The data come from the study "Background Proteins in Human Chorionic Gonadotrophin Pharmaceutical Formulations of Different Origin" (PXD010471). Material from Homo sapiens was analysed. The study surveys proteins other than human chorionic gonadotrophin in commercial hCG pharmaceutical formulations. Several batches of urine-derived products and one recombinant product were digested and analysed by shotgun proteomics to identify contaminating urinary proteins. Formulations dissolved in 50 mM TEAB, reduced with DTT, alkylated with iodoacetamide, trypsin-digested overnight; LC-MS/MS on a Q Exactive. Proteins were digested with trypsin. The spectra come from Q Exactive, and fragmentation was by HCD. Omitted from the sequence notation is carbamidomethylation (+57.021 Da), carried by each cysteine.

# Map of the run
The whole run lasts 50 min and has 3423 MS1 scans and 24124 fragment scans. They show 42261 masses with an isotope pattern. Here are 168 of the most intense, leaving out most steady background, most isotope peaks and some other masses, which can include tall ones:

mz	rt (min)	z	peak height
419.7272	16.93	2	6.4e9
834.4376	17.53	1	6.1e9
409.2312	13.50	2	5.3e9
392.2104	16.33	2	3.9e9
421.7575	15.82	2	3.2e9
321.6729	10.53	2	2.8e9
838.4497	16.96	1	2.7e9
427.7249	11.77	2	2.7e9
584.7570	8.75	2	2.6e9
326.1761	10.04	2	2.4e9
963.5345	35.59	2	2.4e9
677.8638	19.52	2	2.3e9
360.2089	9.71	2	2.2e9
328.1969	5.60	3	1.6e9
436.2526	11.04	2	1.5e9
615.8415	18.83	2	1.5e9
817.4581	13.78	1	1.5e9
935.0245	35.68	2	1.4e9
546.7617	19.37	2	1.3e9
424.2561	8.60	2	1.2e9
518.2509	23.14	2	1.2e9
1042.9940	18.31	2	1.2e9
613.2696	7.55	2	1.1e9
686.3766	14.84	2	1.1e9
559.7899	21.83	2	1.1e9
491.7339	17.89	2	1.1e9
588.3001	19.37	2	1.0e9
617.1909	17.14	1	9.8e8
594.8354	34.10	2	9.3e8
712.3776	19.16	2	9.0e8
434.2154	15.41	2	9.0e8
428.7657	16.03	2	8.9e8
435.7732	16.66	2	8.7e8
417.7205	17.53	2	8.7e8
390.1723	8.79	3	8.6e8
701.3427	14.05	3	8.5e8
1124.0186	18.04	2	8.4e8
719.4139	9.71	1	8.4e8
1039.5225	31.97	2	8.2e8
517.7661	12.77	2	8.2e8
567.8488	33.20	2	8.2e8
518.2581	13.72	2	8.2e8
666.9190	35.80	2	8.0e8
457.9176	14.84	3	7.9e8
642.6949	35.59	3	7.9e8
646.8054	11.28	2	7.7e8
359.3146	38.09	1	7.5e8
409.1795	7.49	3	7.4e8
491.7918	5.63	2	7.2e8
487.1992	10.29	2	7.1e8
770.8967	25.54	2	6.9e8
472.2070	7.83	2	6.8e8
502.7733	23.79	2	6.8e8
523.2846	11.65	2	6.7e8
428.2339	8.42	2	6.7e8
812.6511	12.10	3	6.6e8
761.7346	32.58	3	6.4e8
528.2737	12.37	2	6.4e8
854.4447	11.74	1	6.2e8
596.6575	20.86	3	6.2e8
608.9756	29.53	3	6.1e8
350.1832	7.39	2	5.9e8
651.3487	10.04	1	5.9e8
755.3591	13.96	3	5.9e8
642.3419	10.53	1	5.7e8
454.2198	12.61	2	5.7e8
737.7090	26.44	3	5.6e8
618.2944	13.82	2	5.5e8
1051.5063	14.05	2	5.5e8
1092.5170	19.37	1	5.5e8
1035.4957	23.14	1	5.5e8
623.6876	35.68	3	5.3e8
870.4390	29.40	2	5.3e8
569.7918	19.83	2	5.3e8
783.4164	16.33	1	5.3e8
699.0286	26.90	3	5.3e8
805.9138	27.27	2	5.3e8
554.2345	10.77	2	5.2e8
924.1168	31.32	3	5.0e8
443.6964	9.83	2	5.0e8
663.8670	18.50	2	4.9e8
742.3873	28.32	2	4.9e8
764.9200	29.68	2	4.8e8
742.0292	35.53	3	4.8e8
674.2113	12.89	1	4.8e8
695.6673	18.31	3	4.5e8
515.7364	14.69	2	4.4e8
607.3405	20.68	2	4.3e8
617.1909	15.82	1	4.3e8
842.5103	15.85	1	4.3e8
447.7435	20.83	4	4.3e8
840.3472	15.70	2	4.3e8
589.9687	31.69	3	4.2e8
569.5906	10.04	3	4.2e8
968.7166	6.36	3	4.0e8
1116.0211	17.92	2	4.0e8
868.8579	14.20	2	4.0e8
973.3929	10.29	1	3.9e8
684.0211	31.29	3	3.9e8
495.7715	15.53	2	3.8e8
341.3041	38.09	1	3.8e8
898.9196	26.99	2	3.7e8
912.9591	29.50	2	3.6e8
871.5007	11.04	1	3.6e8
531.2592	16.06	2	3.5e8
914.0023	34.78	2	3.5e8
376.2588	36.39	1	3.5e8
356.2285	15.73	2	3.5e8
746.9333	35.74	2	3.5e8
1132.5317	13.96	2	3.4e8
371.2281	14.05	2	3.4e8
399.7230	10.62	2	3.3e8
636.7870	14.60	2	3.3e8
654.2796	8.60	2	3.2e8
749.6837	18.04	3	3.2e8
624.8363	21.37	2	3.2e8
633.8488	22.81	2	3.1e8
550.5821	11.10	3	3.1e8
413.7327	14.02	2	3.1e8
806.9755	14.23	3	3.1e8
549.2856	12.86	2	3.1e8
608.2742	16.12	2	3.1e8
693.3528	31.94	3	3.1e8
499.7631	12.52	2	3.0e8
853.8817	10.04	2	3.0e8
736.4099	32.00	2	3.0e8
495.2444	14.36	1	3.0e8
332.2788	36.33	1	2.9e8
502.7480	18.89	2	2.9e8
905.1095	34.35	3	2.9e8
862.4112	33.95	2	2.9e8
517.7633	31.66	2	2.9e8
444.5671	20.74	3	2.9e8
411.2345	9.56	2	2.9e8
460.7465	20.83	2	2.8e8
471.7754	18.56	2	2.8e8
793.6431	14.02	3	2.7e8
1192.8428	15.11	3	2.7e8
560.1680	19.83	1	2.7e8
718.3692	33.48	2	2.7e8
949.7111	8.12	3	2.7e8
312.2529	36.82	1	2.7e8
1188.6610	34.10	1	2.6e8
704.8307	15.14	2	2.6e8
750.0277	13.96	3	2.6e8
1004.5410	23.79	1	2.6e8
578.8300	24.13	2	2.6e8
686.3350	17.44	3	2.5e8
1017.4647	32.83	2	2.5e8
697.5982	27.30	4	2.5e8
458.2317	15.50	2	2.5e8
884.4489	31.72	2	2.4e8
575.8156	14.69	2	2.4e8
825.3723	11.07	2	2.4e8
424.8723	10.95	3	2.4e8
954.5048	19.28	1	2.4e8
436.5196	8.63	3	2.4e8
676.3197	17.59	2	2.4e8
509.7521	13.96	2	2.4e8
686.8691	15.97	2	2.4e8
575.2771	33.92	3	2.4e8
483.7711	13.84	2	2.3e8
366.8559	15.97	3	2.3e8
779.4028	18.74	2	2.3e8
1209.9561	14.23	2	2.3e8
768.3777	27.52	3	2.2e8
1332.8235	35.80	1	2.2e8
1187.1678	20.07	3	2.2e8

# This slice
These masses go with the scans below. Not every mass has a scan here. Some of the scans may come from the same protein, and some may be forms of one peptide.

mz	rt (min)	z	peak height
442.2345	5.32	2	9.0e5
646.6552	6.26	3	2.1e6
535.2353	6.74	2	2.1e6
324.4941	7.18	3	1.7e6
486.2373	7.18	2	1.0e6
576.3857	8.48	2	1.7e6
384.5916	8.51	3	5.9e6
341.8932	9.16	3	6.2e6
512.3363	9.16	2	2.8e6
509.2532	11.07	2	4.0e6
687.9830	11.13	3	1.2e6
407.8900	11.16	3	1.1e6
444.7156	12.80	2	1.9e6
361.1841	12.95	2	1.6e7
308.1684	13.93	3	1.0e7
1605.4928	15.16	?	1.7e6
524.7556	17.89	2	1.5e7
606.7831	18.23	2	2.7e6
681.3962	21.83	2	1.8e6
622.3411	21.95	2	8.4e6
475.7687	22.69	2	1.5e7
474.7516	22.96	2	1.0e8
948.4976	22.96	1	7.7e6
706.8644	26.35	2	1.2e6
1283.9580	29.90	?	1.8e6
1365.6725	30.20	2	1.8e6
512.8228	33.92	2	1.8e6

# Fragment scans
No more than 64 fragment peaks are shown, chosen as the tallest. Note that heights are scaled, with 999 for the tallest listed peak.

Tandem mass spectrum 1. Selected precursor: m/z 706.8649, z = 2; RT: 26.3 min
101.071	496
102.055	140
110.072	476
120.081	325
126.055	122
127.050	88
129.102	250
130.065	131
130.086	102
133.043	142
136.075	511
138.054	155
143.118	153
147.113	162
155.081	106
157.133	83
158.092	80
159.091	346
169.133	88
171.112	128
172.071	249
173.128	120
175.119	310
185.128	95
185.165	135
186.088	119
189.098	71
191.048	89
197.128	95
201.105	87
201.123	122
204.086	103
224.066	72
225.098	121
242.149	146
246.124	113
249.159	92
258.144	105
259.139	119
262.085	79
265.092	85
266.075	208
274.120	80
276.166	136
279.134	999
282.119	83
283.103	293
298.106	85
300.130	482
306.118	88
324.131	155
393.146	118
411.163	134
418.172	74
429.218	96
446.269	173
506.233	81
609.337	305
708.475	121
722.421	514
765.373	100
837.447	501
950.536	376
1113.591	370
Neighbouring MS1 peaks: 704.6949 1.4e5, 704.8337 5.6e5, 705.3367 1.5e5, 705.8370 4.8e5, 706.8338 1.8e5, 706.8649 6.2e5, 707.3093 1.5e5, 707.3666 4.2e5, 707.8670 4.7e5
Ion assignments:
ion	m/z
imm Q	101.071
imm Y	136.075
y1-NH3	158.092
b2	172.071
y1	175.119
y2-NH3	259.139
y2	276.166
b3-H2O	282.119
b3-NH3	283.103
b3	300.130
y4	446.269
y5	609.337
y6	722.421
y7	837.447
y8	950.536
y9	1113.591
ID: NGQYLDIYGITR
Confidence: 99%

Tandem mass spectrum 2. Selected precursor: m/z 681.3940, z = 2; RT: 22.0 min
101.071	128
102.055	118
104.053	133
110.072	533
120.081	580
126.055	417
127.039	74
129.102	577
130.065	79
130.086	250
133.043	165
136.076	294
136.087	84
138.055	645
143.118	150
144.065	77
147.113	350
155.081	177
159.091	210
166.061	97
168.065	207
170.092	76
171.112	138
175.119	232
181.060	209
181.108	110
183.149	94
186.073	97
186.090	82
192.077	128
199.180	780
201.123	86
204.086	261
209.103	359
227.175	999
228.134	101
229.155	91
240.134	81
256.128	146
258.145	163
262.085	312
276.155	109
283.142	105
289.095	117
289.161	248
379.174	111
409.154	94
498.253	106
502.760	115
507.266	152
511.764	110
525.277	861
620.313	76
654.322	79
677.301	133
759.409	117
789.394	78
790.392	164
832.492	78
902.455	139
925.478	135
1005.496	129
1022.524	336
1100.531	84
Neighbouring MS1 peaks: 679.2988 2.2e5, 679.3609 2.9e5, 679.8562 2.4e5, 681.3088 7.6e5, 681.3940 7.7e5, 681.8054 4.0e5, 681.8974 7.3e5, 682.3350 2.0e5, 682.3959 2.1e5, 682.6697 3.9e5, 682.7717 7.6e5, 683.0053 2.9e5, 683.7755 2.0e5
Ion assignments:
ion	m/z
imm E	102.055
imm H	110.072
y1-H2O	129.102
y1-NH3	130.086
y1	147.113
a2	199.180
b2	227.175
internal-PGT	256.128
internal-PGHS	379.174
internal-PGTLE	498.253
y10-H2O 2+	502.760
y5-H2O	507.266
y10 2+	511.764
y5	525.277
y6	654.322
y9	925.478
y10-NH3	1005.496
y10	1022.524
ID: ILIPGTLEPGHSK
Confidence: 99%

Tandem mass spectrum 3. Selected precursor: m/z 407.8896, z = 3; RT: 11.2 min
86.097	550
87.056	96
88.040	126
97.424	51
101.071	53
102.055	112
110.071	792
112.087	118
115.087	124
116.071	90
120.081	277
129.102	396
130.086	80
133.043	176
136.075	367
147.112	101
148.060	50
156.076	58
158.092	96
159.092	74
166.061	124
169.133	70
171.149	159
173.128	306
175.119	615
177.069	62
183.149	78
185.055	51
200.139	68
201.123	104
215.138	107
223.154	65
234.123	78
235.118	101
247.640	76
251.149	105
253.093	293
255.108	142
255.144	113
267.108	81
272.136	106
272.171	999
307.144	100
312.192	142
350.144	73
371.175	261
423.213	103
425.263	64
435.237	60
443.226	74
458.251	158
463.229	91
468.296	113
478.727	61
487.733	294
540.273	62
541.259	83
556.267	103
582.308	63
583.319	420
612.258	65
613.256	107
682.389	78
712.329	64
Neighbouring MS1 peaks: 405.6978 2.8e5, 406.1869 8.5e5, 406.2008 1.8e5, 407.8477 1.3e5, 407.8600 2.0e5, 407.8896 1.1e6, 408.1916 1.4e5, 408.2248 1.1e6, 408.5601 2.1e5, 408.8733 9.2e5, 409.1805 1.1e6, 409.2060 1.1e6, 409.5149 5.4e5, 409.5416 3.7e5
Ion assignments:
ion	m/z
imm N	87.056
imm D	88.040
imm E	102.055
imm R-NH3	112.087
b2	200.139
y2	215.138
y3	312.192
b4	443.226
y4	468.296
b5	540.273
y5	583.319
y6	682.389
ID: AKNEPVDRPPV
Confidence: 90%

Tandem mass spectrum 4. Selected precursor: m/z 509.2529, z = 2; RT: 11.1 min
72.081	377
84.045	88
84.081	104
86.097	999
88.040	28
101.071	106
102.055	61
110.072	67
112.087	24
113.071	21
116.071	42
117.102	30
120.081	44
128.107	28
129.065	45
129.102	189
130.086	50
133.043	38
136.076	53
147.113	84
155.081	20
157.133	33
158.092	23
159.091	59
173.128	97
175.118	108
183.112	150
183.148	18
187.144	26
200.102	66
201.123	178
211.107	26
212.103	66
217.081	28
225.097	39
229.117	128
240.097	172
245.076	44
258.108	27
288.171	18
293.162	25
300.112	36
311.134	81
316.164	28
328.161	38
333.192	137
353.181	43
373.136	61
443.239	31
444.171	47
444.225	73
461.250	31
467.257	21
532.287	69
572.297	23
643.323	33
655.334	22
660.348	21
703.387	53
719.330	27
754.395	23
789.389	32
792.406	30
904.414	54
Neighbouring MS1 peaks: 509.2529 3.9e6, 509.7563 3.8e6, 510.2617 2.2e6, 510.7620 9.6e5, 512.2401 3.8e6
Ion assignments:
ion	m/z
imm E-H2O	84.045
imm K-NH3	84.081
imm L/I	86.097
imm D	88.040
imm Q	101.071
imm E	102.055
y1-H2O	129.102
y1-NH3	130.086
y1	147.113
imm W	159.091
internal-QA	200.102
a2	201.123
b2-H2O	211.107
internal-DE-CO	217.081
b2	229.117
internal-EQ-H2O	240.097
internal-DE	245.076
internal-EQ	258.108
y2-NH3	316.164
internal-QAQ	328.161
y2	333.192
internal-DEQ	373.136
y3-H2O	443.239
internal-DEQA	444.171
y3-NH3	444.225
y3	461.250
y4	532.287
y5-NH3	643.323
y5	660.348
y6	789.389
y7	904.414
ID: LDEQAQWK
Confidence: 99%

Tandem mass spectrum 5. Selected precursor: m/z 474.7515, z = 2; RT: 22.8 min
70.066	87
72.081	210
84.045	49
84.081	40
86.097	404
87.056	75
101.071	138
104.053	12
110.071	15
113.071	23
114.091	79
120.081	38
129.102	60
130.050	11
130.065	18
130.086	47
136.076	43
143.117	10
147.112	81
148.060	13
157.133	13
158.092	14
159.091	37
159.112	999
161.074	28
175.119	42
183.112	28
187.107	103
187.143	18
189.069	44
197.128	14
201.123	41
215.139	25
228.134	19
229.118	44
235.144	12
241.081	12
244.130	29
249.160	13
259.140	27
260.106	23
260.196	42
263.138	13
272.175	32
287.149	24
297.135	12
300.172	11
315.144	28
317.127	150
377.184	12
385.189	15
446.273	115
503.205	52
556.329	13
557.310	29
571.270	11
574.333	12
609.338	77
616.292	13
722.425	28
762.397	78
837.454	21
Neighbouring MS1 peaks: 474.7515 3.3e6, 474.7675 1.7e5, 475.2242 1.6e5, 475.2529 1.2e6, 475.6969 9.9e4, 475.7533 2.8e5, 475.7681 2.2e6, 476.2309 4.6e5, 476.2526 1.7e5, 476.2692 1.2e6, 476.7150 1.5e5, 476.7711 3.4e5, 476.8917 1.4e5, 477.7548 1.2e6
Ion assignments:
ion	m/z
imm V	72.081
imm Q-NH3	84.045
imm K-NH3	84.081
imm L/I	86.097
imm Q	101.071
imm M	104.053
y1-H2O	129.102
y1-NH3	130.086
y1	147.112
imm W	159.091
a2	159.112
internal-GM-CO	161.074
b2	187.107
internal-GM	189.069
b3	244.130
internal-MQ	260.106
y2	260.196
internal-WL-CO	272.175
internal-QW-CO	287.149
internal-WL	300.172
internal-QW	315.144
internal-GMQ	317.127
y3	446.273
internal-GMQW	503.205
y4-NH3	557.310
y4	574.333
y6	762.397
ID: SVGMQWLK
Confidence: 99%

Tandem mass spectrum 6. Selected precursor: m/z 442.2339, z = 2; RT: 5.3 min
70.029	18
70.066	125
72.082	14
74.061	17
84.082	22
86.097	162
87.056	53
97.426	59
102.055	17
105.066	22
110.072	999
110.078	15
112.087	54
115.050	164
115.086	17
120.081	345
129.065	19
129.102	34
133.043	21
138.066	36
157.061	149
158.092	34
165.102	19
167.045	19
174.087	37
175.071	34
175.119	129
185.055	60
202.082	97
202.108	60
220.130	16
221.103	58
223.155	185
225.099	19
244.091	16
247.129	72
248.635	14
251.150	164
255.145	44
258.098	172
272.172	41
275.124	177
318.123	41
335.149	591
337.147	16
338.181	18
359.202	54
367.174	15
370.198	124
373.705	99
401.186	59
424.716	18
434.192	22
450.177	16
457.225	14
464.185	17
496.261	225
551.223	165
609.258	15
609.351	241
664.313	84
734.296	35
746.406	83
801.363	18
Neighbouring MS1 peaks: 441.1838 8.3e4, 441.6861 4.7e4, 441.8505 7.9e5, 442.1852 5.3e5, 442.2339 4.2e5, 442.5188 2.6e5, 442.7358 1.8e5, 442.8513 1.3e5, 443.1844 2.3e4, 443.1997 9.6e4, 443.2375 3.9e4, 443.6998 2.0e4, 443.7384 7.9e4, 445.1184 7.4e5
Ion assignments:
ion	m/z
imm P	70.066
imm L/I	86.097
imm H	110.072
imm R-NH3	112.087
y1-NH3	158.092
y1	175.119
internal-HL-CO	223.155
internal-HS	225.099
a2	247.129
y4 2+	248.635
internal-HL	251.150
y2-NH3	255.145
y2	272.172
b2	275.124
internal-LHS	338.181
y3	359.202
b3-H2O	370.198
y6 2+	373.705
y4	496.261
y5	609.351
y6	746.406
ID: HHLHSPR
Confidence: 99%

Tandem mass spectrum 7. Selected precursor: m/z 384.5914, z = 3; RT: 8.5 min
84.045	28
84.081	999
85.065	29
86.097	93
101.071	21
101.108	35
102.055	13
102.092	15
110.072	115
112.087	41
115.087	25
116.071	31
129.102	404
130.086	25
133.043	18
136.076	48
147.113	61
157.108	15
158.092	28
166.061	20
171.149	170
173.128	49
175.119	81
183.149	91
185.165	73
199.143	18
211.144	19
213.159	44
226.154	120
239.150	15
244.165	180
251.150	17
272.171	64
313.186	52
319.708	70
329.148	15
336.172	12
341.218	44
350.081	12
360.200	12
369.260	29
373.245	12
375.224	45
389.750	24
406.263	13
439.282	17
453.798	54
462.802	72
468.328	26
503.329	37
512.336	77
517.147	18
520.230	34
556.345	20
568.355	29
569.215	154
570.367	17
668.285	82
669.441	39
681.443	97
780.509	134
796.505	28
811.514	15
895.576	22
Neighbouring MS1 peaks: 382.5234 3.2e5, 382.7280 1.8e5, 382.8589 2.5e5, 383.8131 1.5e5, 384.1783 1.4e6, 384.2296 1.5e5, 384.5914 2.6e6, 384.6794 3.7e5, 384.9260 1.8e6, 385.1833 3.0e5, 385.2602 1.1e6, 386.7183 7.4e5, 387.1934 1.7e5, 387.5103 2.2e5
Ion assignments:
ion	m/z
imm K-NH3	84.081
imm L/I	86.097
a1	101.108
imm R-NH3	112.087
y1-H2O	129.102
y1-NH3	130.086
y1	147.113
b2-NH3	211.144
y2-H2O	226.154
y2	244.165
y7 2+	406.263
y8-H2O 2+	453.798
y8 2+	462.802
b9 2+	503.329
y9 2+	512.336
y5	556.345
b7	780.509
y7	811.514
ID: KVLVRPSKPK
Confidence: 99%

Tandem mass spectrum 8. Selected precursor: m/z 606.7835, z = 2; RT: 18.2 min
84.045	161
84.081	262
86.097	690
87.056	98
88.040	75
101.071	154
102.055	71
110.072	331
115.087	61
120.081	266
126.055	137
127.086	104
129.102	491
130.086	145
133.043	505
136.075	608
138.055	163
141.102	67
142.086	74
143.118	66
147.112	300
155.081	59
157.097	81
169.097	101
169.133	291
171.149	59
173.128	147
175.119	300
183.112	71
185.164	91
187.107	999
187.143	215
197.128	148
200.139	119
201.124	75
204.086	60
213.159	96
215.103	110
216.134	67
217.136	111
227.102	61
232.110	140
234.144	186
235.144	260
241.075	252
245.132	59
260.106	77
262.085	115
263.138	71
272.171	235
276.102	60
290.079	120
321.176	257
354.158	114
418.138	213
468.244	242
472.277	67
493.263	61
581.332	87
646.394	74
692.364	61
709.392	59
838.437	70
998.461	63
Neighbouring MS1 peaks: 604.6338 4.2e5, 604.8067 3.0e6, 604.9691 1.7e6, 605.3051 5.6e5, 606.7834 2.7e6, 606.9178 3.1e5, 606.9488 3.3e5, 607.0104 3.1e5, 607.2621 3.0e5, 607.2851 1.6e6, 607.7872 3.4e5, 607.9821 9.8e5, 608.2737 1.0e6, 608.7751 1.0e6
Ion assignments:
ion	m/z
imm E-H2O	84.045
imm K-NH3	84.081
imm L/I	86.097
a1	88.040
imm Q	101.071
imm E	102.055
imm F	120.081
y1-H2O	129.102
y1-NH3	130.086
imm C(cam)	133.043
y1	147.112
a2	187.107
b2	215.103
y2-H2O	216.134
y2	234.144
y3	321.176
internal-CEQ	418.138
y4	468.244
y5	581.332
y6-NH3	692.364
y6	709.392
y7	838.437
y8	998.461
ID: DVCEQIFSSK
Confidence: 99%

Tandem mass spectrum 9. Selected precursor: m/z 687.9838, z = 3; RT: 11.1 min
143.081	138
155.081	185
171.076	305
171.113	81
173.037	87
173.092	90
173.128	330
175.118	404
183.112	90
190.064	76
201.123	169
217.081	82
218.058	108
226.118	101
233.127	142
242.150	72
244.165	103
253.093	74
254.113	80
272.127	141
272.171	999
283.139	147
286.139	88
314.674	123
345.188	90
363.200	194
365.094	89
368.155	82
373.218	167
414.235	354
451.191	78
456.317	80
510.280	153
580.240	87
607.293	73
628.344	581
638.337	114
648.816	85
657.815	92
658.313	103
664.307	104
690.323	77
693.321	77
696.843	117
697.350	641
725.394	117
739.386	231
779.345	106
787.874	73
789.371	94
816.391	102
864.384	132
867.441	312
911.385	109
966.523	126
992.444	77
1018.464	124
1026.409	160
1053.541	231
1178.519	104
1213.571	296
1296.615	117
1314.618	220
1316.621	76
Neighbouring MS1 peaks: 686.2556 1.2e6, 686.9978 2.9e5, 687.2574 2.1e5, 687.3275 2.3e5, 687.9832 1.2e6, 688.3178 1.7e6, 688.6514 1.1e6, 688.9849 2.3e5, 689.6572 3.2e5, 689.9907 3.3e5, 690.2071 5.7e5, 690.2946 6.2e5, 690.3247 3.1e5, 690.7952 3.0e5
Ion assignments:
ion	m/z
internal-GP	155.081
a2	173.128
y1	175.118
b2-H2O	183.112
b2	201.123
internal-TD	217.081
y2	272.171
y3	373.218
y4	510.280
y10 2+	607.293
y5	638.337
y11-H2O 2+	648.816
y11 2+	657.815
y11 2+ isotope	658.313
y6	739.386
y13 2+	787.874
y14 2+	816.391
y7	867.441
y8	966.523
y9	1053.541
y10	1213.571
y11-H2O	1296.615
y11	1314.618
ID: VTDDGPYTCSVQTQHTPR
Confidence: 99%

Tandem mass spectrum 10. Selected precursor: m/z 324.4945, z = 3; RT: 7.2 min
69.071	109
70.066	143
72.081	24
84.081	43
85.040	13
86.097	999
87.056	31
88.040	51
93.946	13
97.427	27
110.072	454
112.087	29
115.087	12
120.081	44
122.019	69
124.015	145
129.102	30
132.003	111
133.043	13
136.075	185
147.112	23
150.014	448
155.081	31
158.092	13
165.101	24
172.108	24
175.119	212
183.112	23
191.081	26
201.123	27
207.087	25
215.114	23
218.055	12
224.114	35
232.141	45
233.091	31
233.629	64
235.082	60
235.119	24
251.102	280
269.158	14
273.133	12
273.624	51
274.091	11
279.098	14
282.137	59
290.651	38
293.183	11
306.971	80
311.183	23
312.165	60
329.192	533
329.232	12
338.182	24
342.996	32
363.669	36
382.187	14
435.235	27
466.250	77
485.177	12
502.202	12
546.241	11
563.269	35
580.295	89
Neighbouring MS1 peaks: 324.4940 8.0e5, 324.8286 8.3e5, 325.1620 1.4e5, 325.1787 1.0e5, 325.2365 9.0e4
Ion assignments:
ion	m/z
imm P	70.066
imm L/I	86.097
imm N	87.056
imm D	88.040
imm H	110.072
imm R-NH3	112.087
imm Y	136.075
internal-PG	155.081
y1-NH3	158.092
y3 2+	165.101
y1	175.119
a2	201.123
y2-NH3	215.114
y2	232.141
y4 2+	233.629
internal-HP	235.119
internal-DY-CO	251.102
internal-DY	279.098
y5-NH3 2+	282.137
y5 2+	290.651
y3-H2O	311.183
y3-NH3	312.165
y3	329.192
y6-NH3 2+	363.669
y4	466.250
y5-NH3	563.269
y5	580.295
ID: IDYNHPGR
Confidence: 99%

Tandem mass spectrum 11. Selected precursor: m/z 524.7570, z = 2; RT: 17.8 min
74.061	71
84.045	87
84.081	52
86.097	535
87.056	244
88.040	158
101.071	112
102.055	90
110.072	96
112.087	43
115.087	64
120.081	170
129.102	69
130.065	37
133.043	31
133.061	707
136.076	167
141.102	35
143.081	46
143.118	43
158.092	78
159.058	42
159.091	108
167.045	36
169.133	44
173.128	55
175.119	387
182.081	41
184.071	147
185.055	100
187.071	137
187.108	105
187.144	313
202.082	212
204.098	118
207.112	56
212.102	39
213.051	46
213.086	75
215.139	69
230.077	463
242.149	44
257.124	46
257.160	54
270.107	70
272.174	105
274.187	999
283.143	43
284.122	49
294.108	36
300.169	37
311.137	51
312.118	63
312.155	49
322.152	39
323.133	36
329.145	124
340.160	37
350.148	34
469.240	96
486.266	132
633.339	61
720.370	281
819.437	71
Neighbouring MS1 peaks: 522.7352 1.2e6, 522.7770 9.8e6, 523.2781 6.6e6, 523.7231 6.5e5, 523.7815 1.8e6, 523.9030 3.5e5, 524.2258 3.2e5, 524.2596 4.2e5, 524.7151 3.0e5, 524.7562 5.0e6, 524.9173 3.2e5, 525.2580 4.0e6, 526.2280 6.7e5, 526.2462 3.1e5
Ion assignments:
ion	m/z
a1	87.056
imm D	88.040
imm R-NH3	112.087
imm F	120.081
y1-NH3	158.092
y1	175.119
internal-VS	187.108
a2	202.082
b2-NH3	213.051
internal-PD	213.086
b2	230.077
y2-NH3	257.160
y2	274.187
b3-H2O	311.137
b3-NH3	312.118
internal-PDV	312.155
b3	329.145
y4-NH3	469.240
y4	486.266
y5	633.339
y6	720.370
y7	819.437
ID: NDVSFPDVR
Confidence: 99%

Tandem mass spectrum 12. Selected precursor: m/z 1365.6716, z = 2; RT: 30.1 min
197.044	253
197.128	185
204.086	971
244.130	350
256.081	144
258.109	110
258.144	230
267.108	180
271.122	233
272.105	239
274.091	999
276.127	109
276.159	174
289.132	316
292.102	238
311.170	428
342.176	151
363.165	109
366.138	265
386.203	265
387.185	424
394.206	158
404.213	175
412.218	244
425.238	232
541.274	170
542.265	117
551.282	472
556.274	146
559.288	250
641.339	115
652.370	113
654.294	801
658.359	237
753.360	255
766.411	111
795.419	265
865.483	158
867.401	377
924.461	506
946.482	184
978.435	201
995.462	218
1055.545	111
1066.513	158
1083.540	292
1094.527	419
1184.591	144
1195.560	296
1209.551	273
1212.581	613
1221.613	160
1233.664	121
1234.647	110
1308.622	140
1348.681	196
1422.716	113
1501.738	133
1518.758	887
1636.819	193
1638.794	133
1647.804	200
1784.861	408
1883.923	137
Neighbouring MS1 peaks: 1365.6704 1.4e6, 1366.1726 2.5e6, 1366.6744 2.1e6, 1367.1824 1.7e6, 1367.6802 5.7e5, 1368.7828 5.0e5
Ion assignments: no ion series assigned
ID: unknown

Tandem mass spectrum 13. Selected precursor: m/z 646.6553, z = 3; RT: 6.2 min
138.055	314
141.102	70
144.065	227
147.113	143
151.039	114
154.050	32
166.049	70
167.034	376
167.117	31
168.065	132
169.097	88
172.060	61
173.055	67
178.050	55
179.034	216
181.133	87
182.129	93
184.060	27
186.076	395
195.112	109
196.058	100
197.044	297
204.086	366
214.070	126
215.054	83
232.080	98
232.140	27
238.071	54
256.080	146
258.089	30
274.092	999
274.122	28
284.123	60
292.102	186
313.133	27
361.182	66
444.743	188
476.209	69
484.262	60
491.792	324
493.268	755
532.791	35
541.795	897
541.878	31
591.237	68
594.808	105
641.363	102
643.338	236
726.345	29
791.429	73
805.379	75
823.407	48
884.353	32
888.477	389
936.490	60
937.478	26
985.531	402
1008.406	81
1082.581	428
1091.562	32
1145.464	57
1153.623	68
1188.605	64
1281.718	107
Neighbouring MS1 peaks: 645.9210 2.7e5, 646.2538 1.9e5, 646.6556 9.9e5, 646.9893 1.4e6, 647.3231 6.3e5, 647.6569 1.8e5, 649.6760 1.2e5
Ion assignments:
ion	m/z
ox HexNAc fragment	138.055
internal-AP-CO	141.102
ox HexNAc fragment	144.065
y1	147.113
internal-PP-CO	167.117
ox HexNAc-2H2O	168.065
internal-AP	169.097
b2-H2O	182.129
ox HexNAc-H2O	186.076
internal-PP	195.112
ox HexNAc	204.086
ox NeuAc-H2O	274.092
ox NeuAc	292.102
y9 2+	444.743
y10-H2O 2+	484.262
y10 2+	493.268
y11-H2O 2+	532.791
y11 2+	541.795
Y0 2+	641.363
y8	791.429
y9	888.477
y10	985.531
y11	1082.581
y12	1153.623
Y0	1281.718
ID: KAPPPSGASQTIK, carrying O-linked sugar of composition HexNAc1Hex1NeuAc1 (+656.228 Da) at an undetermined site
Confidence: 90%

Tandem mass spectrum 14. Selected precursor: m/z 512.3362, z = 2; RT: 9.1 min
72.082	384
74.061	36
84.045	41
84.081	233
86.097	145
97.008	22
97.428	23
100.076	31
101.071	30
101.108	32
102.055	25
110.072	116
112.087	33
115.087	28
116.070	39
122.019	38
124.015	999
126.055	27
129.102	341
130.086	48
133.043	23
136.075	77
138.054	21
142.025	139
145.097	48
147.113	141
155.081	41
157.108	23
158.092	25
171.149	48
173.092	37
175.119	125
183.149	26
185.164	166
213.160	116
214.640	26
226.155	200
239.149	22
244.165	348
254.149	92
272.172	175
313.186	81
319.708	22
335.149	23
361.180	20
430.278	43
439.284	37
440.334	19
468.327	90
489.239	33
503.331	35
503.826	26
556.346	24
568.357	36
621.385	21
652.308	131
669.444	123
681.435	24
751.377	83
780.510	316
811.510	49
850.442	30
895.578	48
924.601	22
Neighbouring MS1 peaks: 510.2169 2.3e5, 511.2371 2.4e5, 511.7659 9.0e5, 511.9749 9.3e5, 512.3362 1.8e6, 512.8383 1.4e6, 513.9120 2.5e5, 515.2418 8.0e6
Compared with scan 7, this peptide measures about 128.09 Da lighter. Recurring here: that scan's y1, y2, y5 and y7. Moved by the same mass, divided by the ion's charge: that scan's b9 2+ to 439.284 (b8 2+ here).
Ion assignments:
ion	m/z
imm V	72.082
imm K-NH3	84.081
imm L/I	86.097
imm K	101.108
imm R-NH3	112.087
y1-H2O	129.102
y1-NH3	130.086
y1	147.113
a2	185.164
b2	213.160
b4-NH3 2+	226.155
y2	244.165
internal-PSK	313.186
b8-H2O 2+	430.278
b8 2+	439.284
a4	440.334
b4	468.327
precursor-H2O 2+	503.331
precursor-NH3 2+	503.826
y5	556.346
b7	780.510
y7	811.510
y8	924.601
ID: VLVRPSKPK
Confidence: 98%

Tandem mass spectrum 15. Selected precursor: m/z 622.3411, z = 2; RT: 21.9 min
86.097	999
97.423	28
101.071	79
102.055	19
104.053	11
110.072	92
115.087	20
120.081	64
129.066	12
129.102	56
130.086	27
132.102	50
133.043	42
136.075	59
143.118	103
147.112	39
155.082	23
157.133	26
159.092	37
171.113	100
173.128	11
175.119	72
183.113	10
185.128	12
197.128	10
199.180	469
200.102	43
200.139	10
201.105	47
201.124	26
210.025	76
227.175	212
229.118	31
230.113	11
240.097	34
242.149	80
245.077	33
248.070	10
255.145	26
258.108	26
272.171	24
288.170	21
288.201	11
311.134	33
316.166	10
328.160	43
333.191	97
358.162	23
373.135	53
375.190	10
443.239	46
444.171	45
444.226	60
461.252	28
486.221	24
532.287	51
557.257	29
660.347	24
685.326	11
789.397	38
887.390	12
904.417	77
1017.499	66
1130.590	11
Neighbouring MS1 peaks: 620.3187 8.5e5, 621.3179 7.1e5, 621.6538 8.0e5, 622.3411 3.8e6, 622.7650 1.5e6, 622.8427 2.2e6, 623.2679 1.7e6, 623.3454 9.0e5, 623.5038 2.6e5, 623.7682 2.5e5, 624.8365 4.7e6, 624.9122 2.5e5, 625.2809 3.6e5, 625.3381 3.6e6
Compared with scan 4, this peptide measures about 226.18 Da heavier. The peaks in common include that scan's y1, y2, y3, y4, y5, y6 and y7.
Ion assignments:
ion	m/z
imm L/I	86.097
imm Q	101.071
imm E	102.055
y1-H2O	129.102
y1-NH3	130.086
y1	147.112
imm W	159.092
a2	199.180
internal-QA	200.102
internal-LD-CO	201.124
b2	227.175
internal-LD	229.118
internal-EQ-CO	230.113
internal-EQ-H2O	240.097
internal-DE	245.077
internal-EQ	258.108
y2-NH3	316.166
internal-QAQ	328.160
y2	333.191
internal-LDE	358.162
internal-DEQ	373.135
y3-H2O	443.239
internal-DEQA	444.171
y3-NH3	444.226
y3	461.252
internal-LDEQ	486.221
y4	532.287
y5	660.347
y6	789.397
y7-NH3	887.390
y7	904.417
y8	1017.499
y9	1130.590
ID: ILLDEQAQWK
Confidence: 99%

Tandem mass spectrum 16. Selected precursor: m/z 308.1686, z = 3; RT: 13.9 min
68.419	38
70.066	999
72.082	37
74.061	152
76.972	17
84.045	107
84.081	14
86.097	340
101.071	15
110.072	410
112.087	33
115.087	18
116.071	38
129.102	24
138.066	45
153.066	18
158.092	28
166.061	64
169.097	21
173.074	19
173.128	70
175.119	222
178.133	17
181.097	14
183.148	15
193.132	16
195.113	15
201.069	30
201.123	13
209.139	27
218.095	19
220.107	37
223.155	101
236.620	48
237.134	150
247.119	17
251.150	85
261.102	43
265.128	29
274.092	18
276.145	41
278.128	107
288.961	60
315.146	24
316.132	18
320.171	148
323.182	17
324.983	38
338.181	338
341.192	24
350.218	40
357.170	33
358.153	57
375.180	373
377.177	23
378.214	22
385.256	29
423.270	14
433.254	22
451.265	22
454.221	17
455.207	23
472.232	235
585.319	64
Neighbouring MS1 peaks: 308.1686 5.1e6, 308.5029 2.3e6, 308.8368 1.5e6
Ion assignments:
ion	m/z
imm P	70.066
imm L/I	86.097
imm R-NH3	112.087
y1-NH3	158.092
b2	169.097
y1	175.119
b4 2+	236.620
y2-H2O	320.171
y2	338.181
internal-ARM[Oxidation]	375.180
y3-H2O	433.254
y3	451.265
b4-H2O	454.221
b4-NH3	455.207
b4	472.232
b5	585.319
ID: PARM[Oxidation]LYR
Confidence: 60%

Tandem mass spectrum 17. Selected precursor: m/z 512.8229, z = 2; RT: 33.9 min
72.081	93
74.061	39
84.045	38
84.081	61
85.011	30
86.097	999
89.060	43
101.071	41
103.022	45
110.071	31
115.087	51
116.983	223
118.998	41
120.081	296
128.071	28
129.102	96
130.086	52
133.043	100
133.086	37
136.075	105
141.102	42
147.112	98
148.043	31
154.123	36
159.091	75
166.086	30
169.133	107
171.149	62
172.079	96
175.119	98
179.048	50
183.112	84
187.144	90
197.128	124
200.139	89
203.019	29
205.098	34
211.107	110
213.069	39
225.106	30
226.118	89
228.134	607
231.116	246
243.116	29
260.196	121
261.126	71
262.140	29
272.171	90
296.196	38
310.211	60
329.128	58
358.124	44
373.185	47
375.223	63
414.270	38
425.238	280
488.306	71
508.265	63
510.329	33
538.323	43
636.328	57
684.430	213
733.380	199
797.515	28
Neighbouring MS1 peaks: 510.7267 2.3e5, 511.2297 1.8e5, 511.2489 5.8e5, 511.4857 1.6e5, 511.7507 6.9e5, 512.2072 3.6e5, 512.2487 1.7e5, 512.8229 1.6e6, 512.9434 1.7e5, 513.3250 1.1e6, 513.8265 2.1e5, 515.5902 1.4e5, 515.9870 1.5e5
Ion assignments:
ion	m/z
imm V	72.081
imm K-NH3	84.081
imm L/I	86.097
y1-H2O	129.102
y1-NH3	130.086
y1	147.112
a2	200.139
b2-NH3	211.107
b2	228.134
y2	260.196
internal-IPV	310.211
y3	375.223
internal-PVLD	425.238
y4	488.306
internal-PVLDI	538.323
y6	684.430
y7	797.515
ID: INIPVLDIK
Confidence: 99%

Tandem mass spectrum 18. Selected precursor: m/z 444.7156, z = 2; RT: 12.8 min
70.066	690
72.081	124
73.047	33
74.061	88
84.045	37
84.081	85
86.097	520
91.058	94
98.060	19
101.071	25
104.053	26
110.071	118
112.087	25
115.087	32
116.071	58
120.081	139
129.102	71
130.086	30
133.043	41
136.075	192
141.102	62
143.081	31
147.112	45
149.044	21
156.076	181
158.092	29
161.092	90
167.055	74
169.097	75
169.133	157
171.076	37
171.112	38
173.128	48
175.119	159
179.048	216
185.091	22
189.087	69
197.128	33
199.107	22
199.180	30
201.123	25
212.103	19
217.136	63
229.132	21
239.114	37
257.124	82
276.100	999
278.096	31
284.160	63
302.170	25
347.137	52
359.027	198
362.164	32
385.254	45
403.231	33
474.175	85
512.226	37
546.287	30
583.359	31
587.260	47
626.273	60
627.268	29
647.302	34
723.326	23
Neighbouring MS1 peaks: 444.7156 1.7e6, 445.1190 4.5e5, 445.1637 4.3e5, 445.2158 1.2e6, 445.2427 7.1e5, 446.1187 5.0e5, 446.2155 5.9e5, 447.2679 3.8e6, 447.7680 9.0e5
Ion assignments:
ion	m/z
a1	74.061
imm L/I	86.097
imm H	110.071
imm C(cam)	133.043
y1	156.076
a2	161.092
b2-H2O	171.076
b2	189.087
y2-H2O	239.114
y2	257.124
b3-H2O	284.160
b3	302.170
y4	474.175
y5	587.260
ID: TSLLGCTH
Confidence: 70%

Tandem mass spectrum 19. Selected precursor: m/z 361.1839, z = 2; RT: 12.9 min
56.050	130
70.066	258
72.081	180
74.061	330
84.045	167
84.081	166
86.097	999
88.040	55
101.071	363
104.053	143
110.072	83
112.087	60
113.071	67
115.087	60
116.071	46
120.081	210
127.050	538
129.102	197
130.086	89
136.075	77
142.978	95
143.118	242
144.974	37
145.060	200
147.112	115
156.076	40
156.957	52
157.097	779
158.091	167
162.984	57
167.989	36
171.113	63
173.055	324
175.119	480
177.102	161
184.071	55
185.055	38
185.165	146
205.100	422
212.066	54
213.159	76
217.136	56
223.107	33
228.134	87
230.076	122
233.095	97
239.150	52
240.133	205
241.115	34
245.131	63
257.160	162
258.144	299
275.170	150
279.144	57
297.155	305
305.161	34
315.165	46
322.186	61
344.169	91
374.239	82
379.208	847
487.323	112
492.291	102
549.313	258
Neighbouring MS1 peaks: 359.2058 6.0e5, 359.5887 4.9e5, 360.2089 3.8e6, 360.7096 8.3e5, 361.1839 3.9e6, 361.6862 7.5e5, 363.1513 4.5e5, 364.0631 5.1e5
Ion assignments:
ion	m/z
imm L/I	86.097
imm D	88.040
imm R-NH3	112.087
imm F	120.081
a2	145.060
y1-NH3	158.091
b2	173.055
y1	175.119
b3-H2O	212.066
internal-GLG	228.134
b3	230.076
y2-NH3	305.161
y2	322.186
y3	379.208
y4	492.291
y5	549.313
ID: GDGLGFR
Confidence: 95%

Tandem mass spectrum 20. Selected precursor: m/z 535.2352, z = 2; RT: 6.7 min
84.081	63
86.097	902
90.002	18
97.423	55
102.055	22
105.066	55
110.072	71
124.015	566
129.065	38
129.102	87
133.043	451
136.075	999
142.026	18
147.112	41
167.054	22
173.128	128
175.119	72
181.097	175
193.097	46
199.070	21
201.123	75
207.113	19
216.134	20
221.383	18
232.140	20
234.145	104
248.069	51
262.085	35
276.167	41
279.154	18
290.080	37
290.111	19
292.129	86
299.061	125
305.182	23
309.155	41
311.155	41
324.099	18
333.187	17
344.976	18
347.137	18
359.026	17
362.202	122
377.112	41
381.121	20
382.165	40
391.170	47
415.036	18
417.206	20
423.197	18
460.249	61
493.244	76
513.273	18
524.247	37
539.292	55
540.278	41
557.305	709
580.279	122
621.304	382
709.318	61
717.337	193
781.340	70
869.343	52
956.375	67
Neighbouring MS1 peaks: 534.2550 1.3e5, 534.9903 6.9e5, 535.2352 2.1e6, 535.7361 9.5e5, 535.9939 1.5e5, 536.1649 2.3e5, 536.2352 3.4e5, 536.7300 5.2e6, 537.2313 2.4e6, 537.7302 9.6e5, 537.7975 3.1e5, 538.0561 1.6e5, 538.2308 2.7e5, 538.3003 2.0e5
Ion assignments:
ion	m/z
imm K-NH3	84.081
imm L/I	86.097
imm E	102.055
y1-H2O	129.102
imm C(cam)	133.043
y1	147.112
a2	173.128
b2	201.123
y2-H2O	216.134
y2	234.145
y3	305.182
internal-SMGA	347.137
y4	362.202
internal-SCE	377.112
y5	493.244
y6	580.279
y7	709.318
y8	869.343
y9	956.375
ID: ISCESMGASK
Confidence: 99%

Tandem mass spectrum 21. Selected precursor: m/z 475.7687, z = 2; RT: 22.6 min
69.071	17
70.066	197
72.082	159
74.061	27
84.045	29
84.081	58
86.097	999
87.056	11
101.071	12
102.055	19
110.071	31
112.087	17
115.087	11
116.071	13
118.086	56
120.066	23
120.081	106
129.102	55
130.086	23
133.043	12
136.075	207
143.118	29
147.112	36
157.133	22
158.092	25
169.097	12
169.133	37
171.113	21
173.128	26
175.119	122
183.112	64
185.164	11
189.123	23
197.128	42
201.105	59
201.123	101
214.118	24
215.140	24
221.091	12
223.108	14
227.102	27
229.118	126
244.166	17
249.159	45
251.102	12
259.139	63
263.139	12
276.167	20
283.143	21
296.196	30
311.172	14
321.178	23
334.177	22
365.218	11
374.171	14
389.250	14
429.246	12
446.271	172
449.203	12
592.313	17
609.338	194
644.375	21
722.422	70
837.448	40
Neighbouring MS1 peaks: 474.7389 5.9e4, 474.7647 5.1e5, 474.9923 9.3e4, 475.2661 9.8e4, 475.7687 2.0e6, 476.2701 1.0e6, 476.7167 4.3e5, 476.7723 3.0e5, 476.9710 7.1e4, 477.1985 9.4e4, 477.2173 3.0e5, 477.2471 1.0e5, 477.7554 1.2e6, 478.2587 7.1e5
Relative to scan 1, the neutral mass is about 462.19 Da lighter. Shared peaks include that scan's y1, y2, y4, y5, y6 and y7.
Ion assignments:
ion	m/z
imm T	74.061
imm L/I	86.097
imm R-NH3	112.087
imm Y	136.075
internal-GI-CO	143.118
y1-NH3	158.092
internal-GI	171.113
y1	175.119
internal-IT-H2O	197.128
a2	201.123
internal-IT	215.140
internal-YG	221.091
b2	229.118
y2-NH3	259.139
y2	276.167
internal-IYG	334.177
y3	389.250
y4-NH3	429.246
y4	446.271
internal-DIYG	449.203
y5-NH3	592.313
y5	609.338
y6	722.422
y7	837.448
ID: LDIYGITR
Confidence: 99%

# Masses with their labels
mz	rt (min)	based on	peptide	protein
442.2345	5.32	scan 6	HHLHSPR	HRC
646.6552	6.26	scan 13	KAPPPSGASQTIK with O-linked sugar of composition HexNAc1Hex1NeuAc1 (+656.228 Da) (unlocalised)	PRG4
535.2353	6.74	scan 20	ISCESMGASK	TWSG1
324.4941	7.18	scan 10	IDYNHPGR	CLMP
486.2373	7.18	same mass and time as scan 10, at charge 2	IDYNHPGR	CLMP
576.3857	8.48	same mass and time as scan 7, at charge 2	KVLVRPSKPK	CLMP
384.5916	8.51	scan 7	KVLVRPSKPK	CLMP
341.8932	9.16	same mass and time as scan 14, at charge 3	VLVRPSKPK	CLMP
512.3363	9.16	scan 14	VLVRPSKPK	CLMP
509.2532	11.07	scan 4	LDEQAQWK	ICAM2
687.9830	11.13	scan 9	VTDDGPYTCSVQTQHTPR	NEGR1
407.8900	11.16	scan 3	AKNEPVDRPPV	LRP1
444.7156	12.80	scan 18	TSLLGCTH (uncertain)	HPX, if the peptide is right
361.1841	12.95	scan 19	GDGLGFR	HRC
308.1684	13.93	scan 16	PARM[Oxidation]LYR (uncertain)	-
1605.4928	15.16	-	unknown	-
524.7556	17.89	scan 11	NDVSFPDVR	NEGR1
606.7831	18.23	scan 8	DVCEQIFSSK	RECK
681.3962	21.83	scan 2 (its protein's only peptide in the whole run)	ILIPGTLEPGHSK	CD33 (rests on one peptide)
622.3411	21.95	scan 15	ILLDEQAQWK	ICAM2
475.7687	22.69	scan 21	LDIYGITR	NEGR1
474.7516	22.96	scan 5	SVGMQWLK	FN1
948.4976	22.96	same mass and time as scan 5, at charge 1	SVGMQWLK	FN1
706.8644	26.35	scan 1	NGQYLDIYGITR	NEGR1
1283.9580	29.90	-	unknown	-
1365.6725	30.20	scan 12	unknown	-
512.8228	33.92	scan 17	INIPVLDIK	RECK

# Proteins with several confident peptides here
- Scans 1, 9, 11 and 21: 4 peptides of Neuronal growth regulator 1 (NEGR1, Q7Z3B1). These scans cover residues 110-127, 184-195 and 207-215 of its 354 residues.
- Scans 4 and 15: 2 peptides of Intercellular adhesion molecule 2 (ICAM2, P13598). These scans cover residues 67-76 of its 275 residues.
- Scans 6 and 19: 2 peptides of Sarcoplasmic reticulum histidine-rich calcium-binding protein (HRC, P23327). These scans cover residues 32-38 and 59-65 of its 699 residues.
- Scans 7, 10 and 14: 3 peptides of CXADR-like membrane protein (CLMP, Q9H6B4). These scans cover residues 127-136 and 185-192 of its 373 residues.
- Scans 8 and 17: 2 peptides of Reversion-inducing cysteine-rich protein with Kazal motifs (RECK, O95980). These scans cover residues 49-58 and 395-403 of its 971 residues.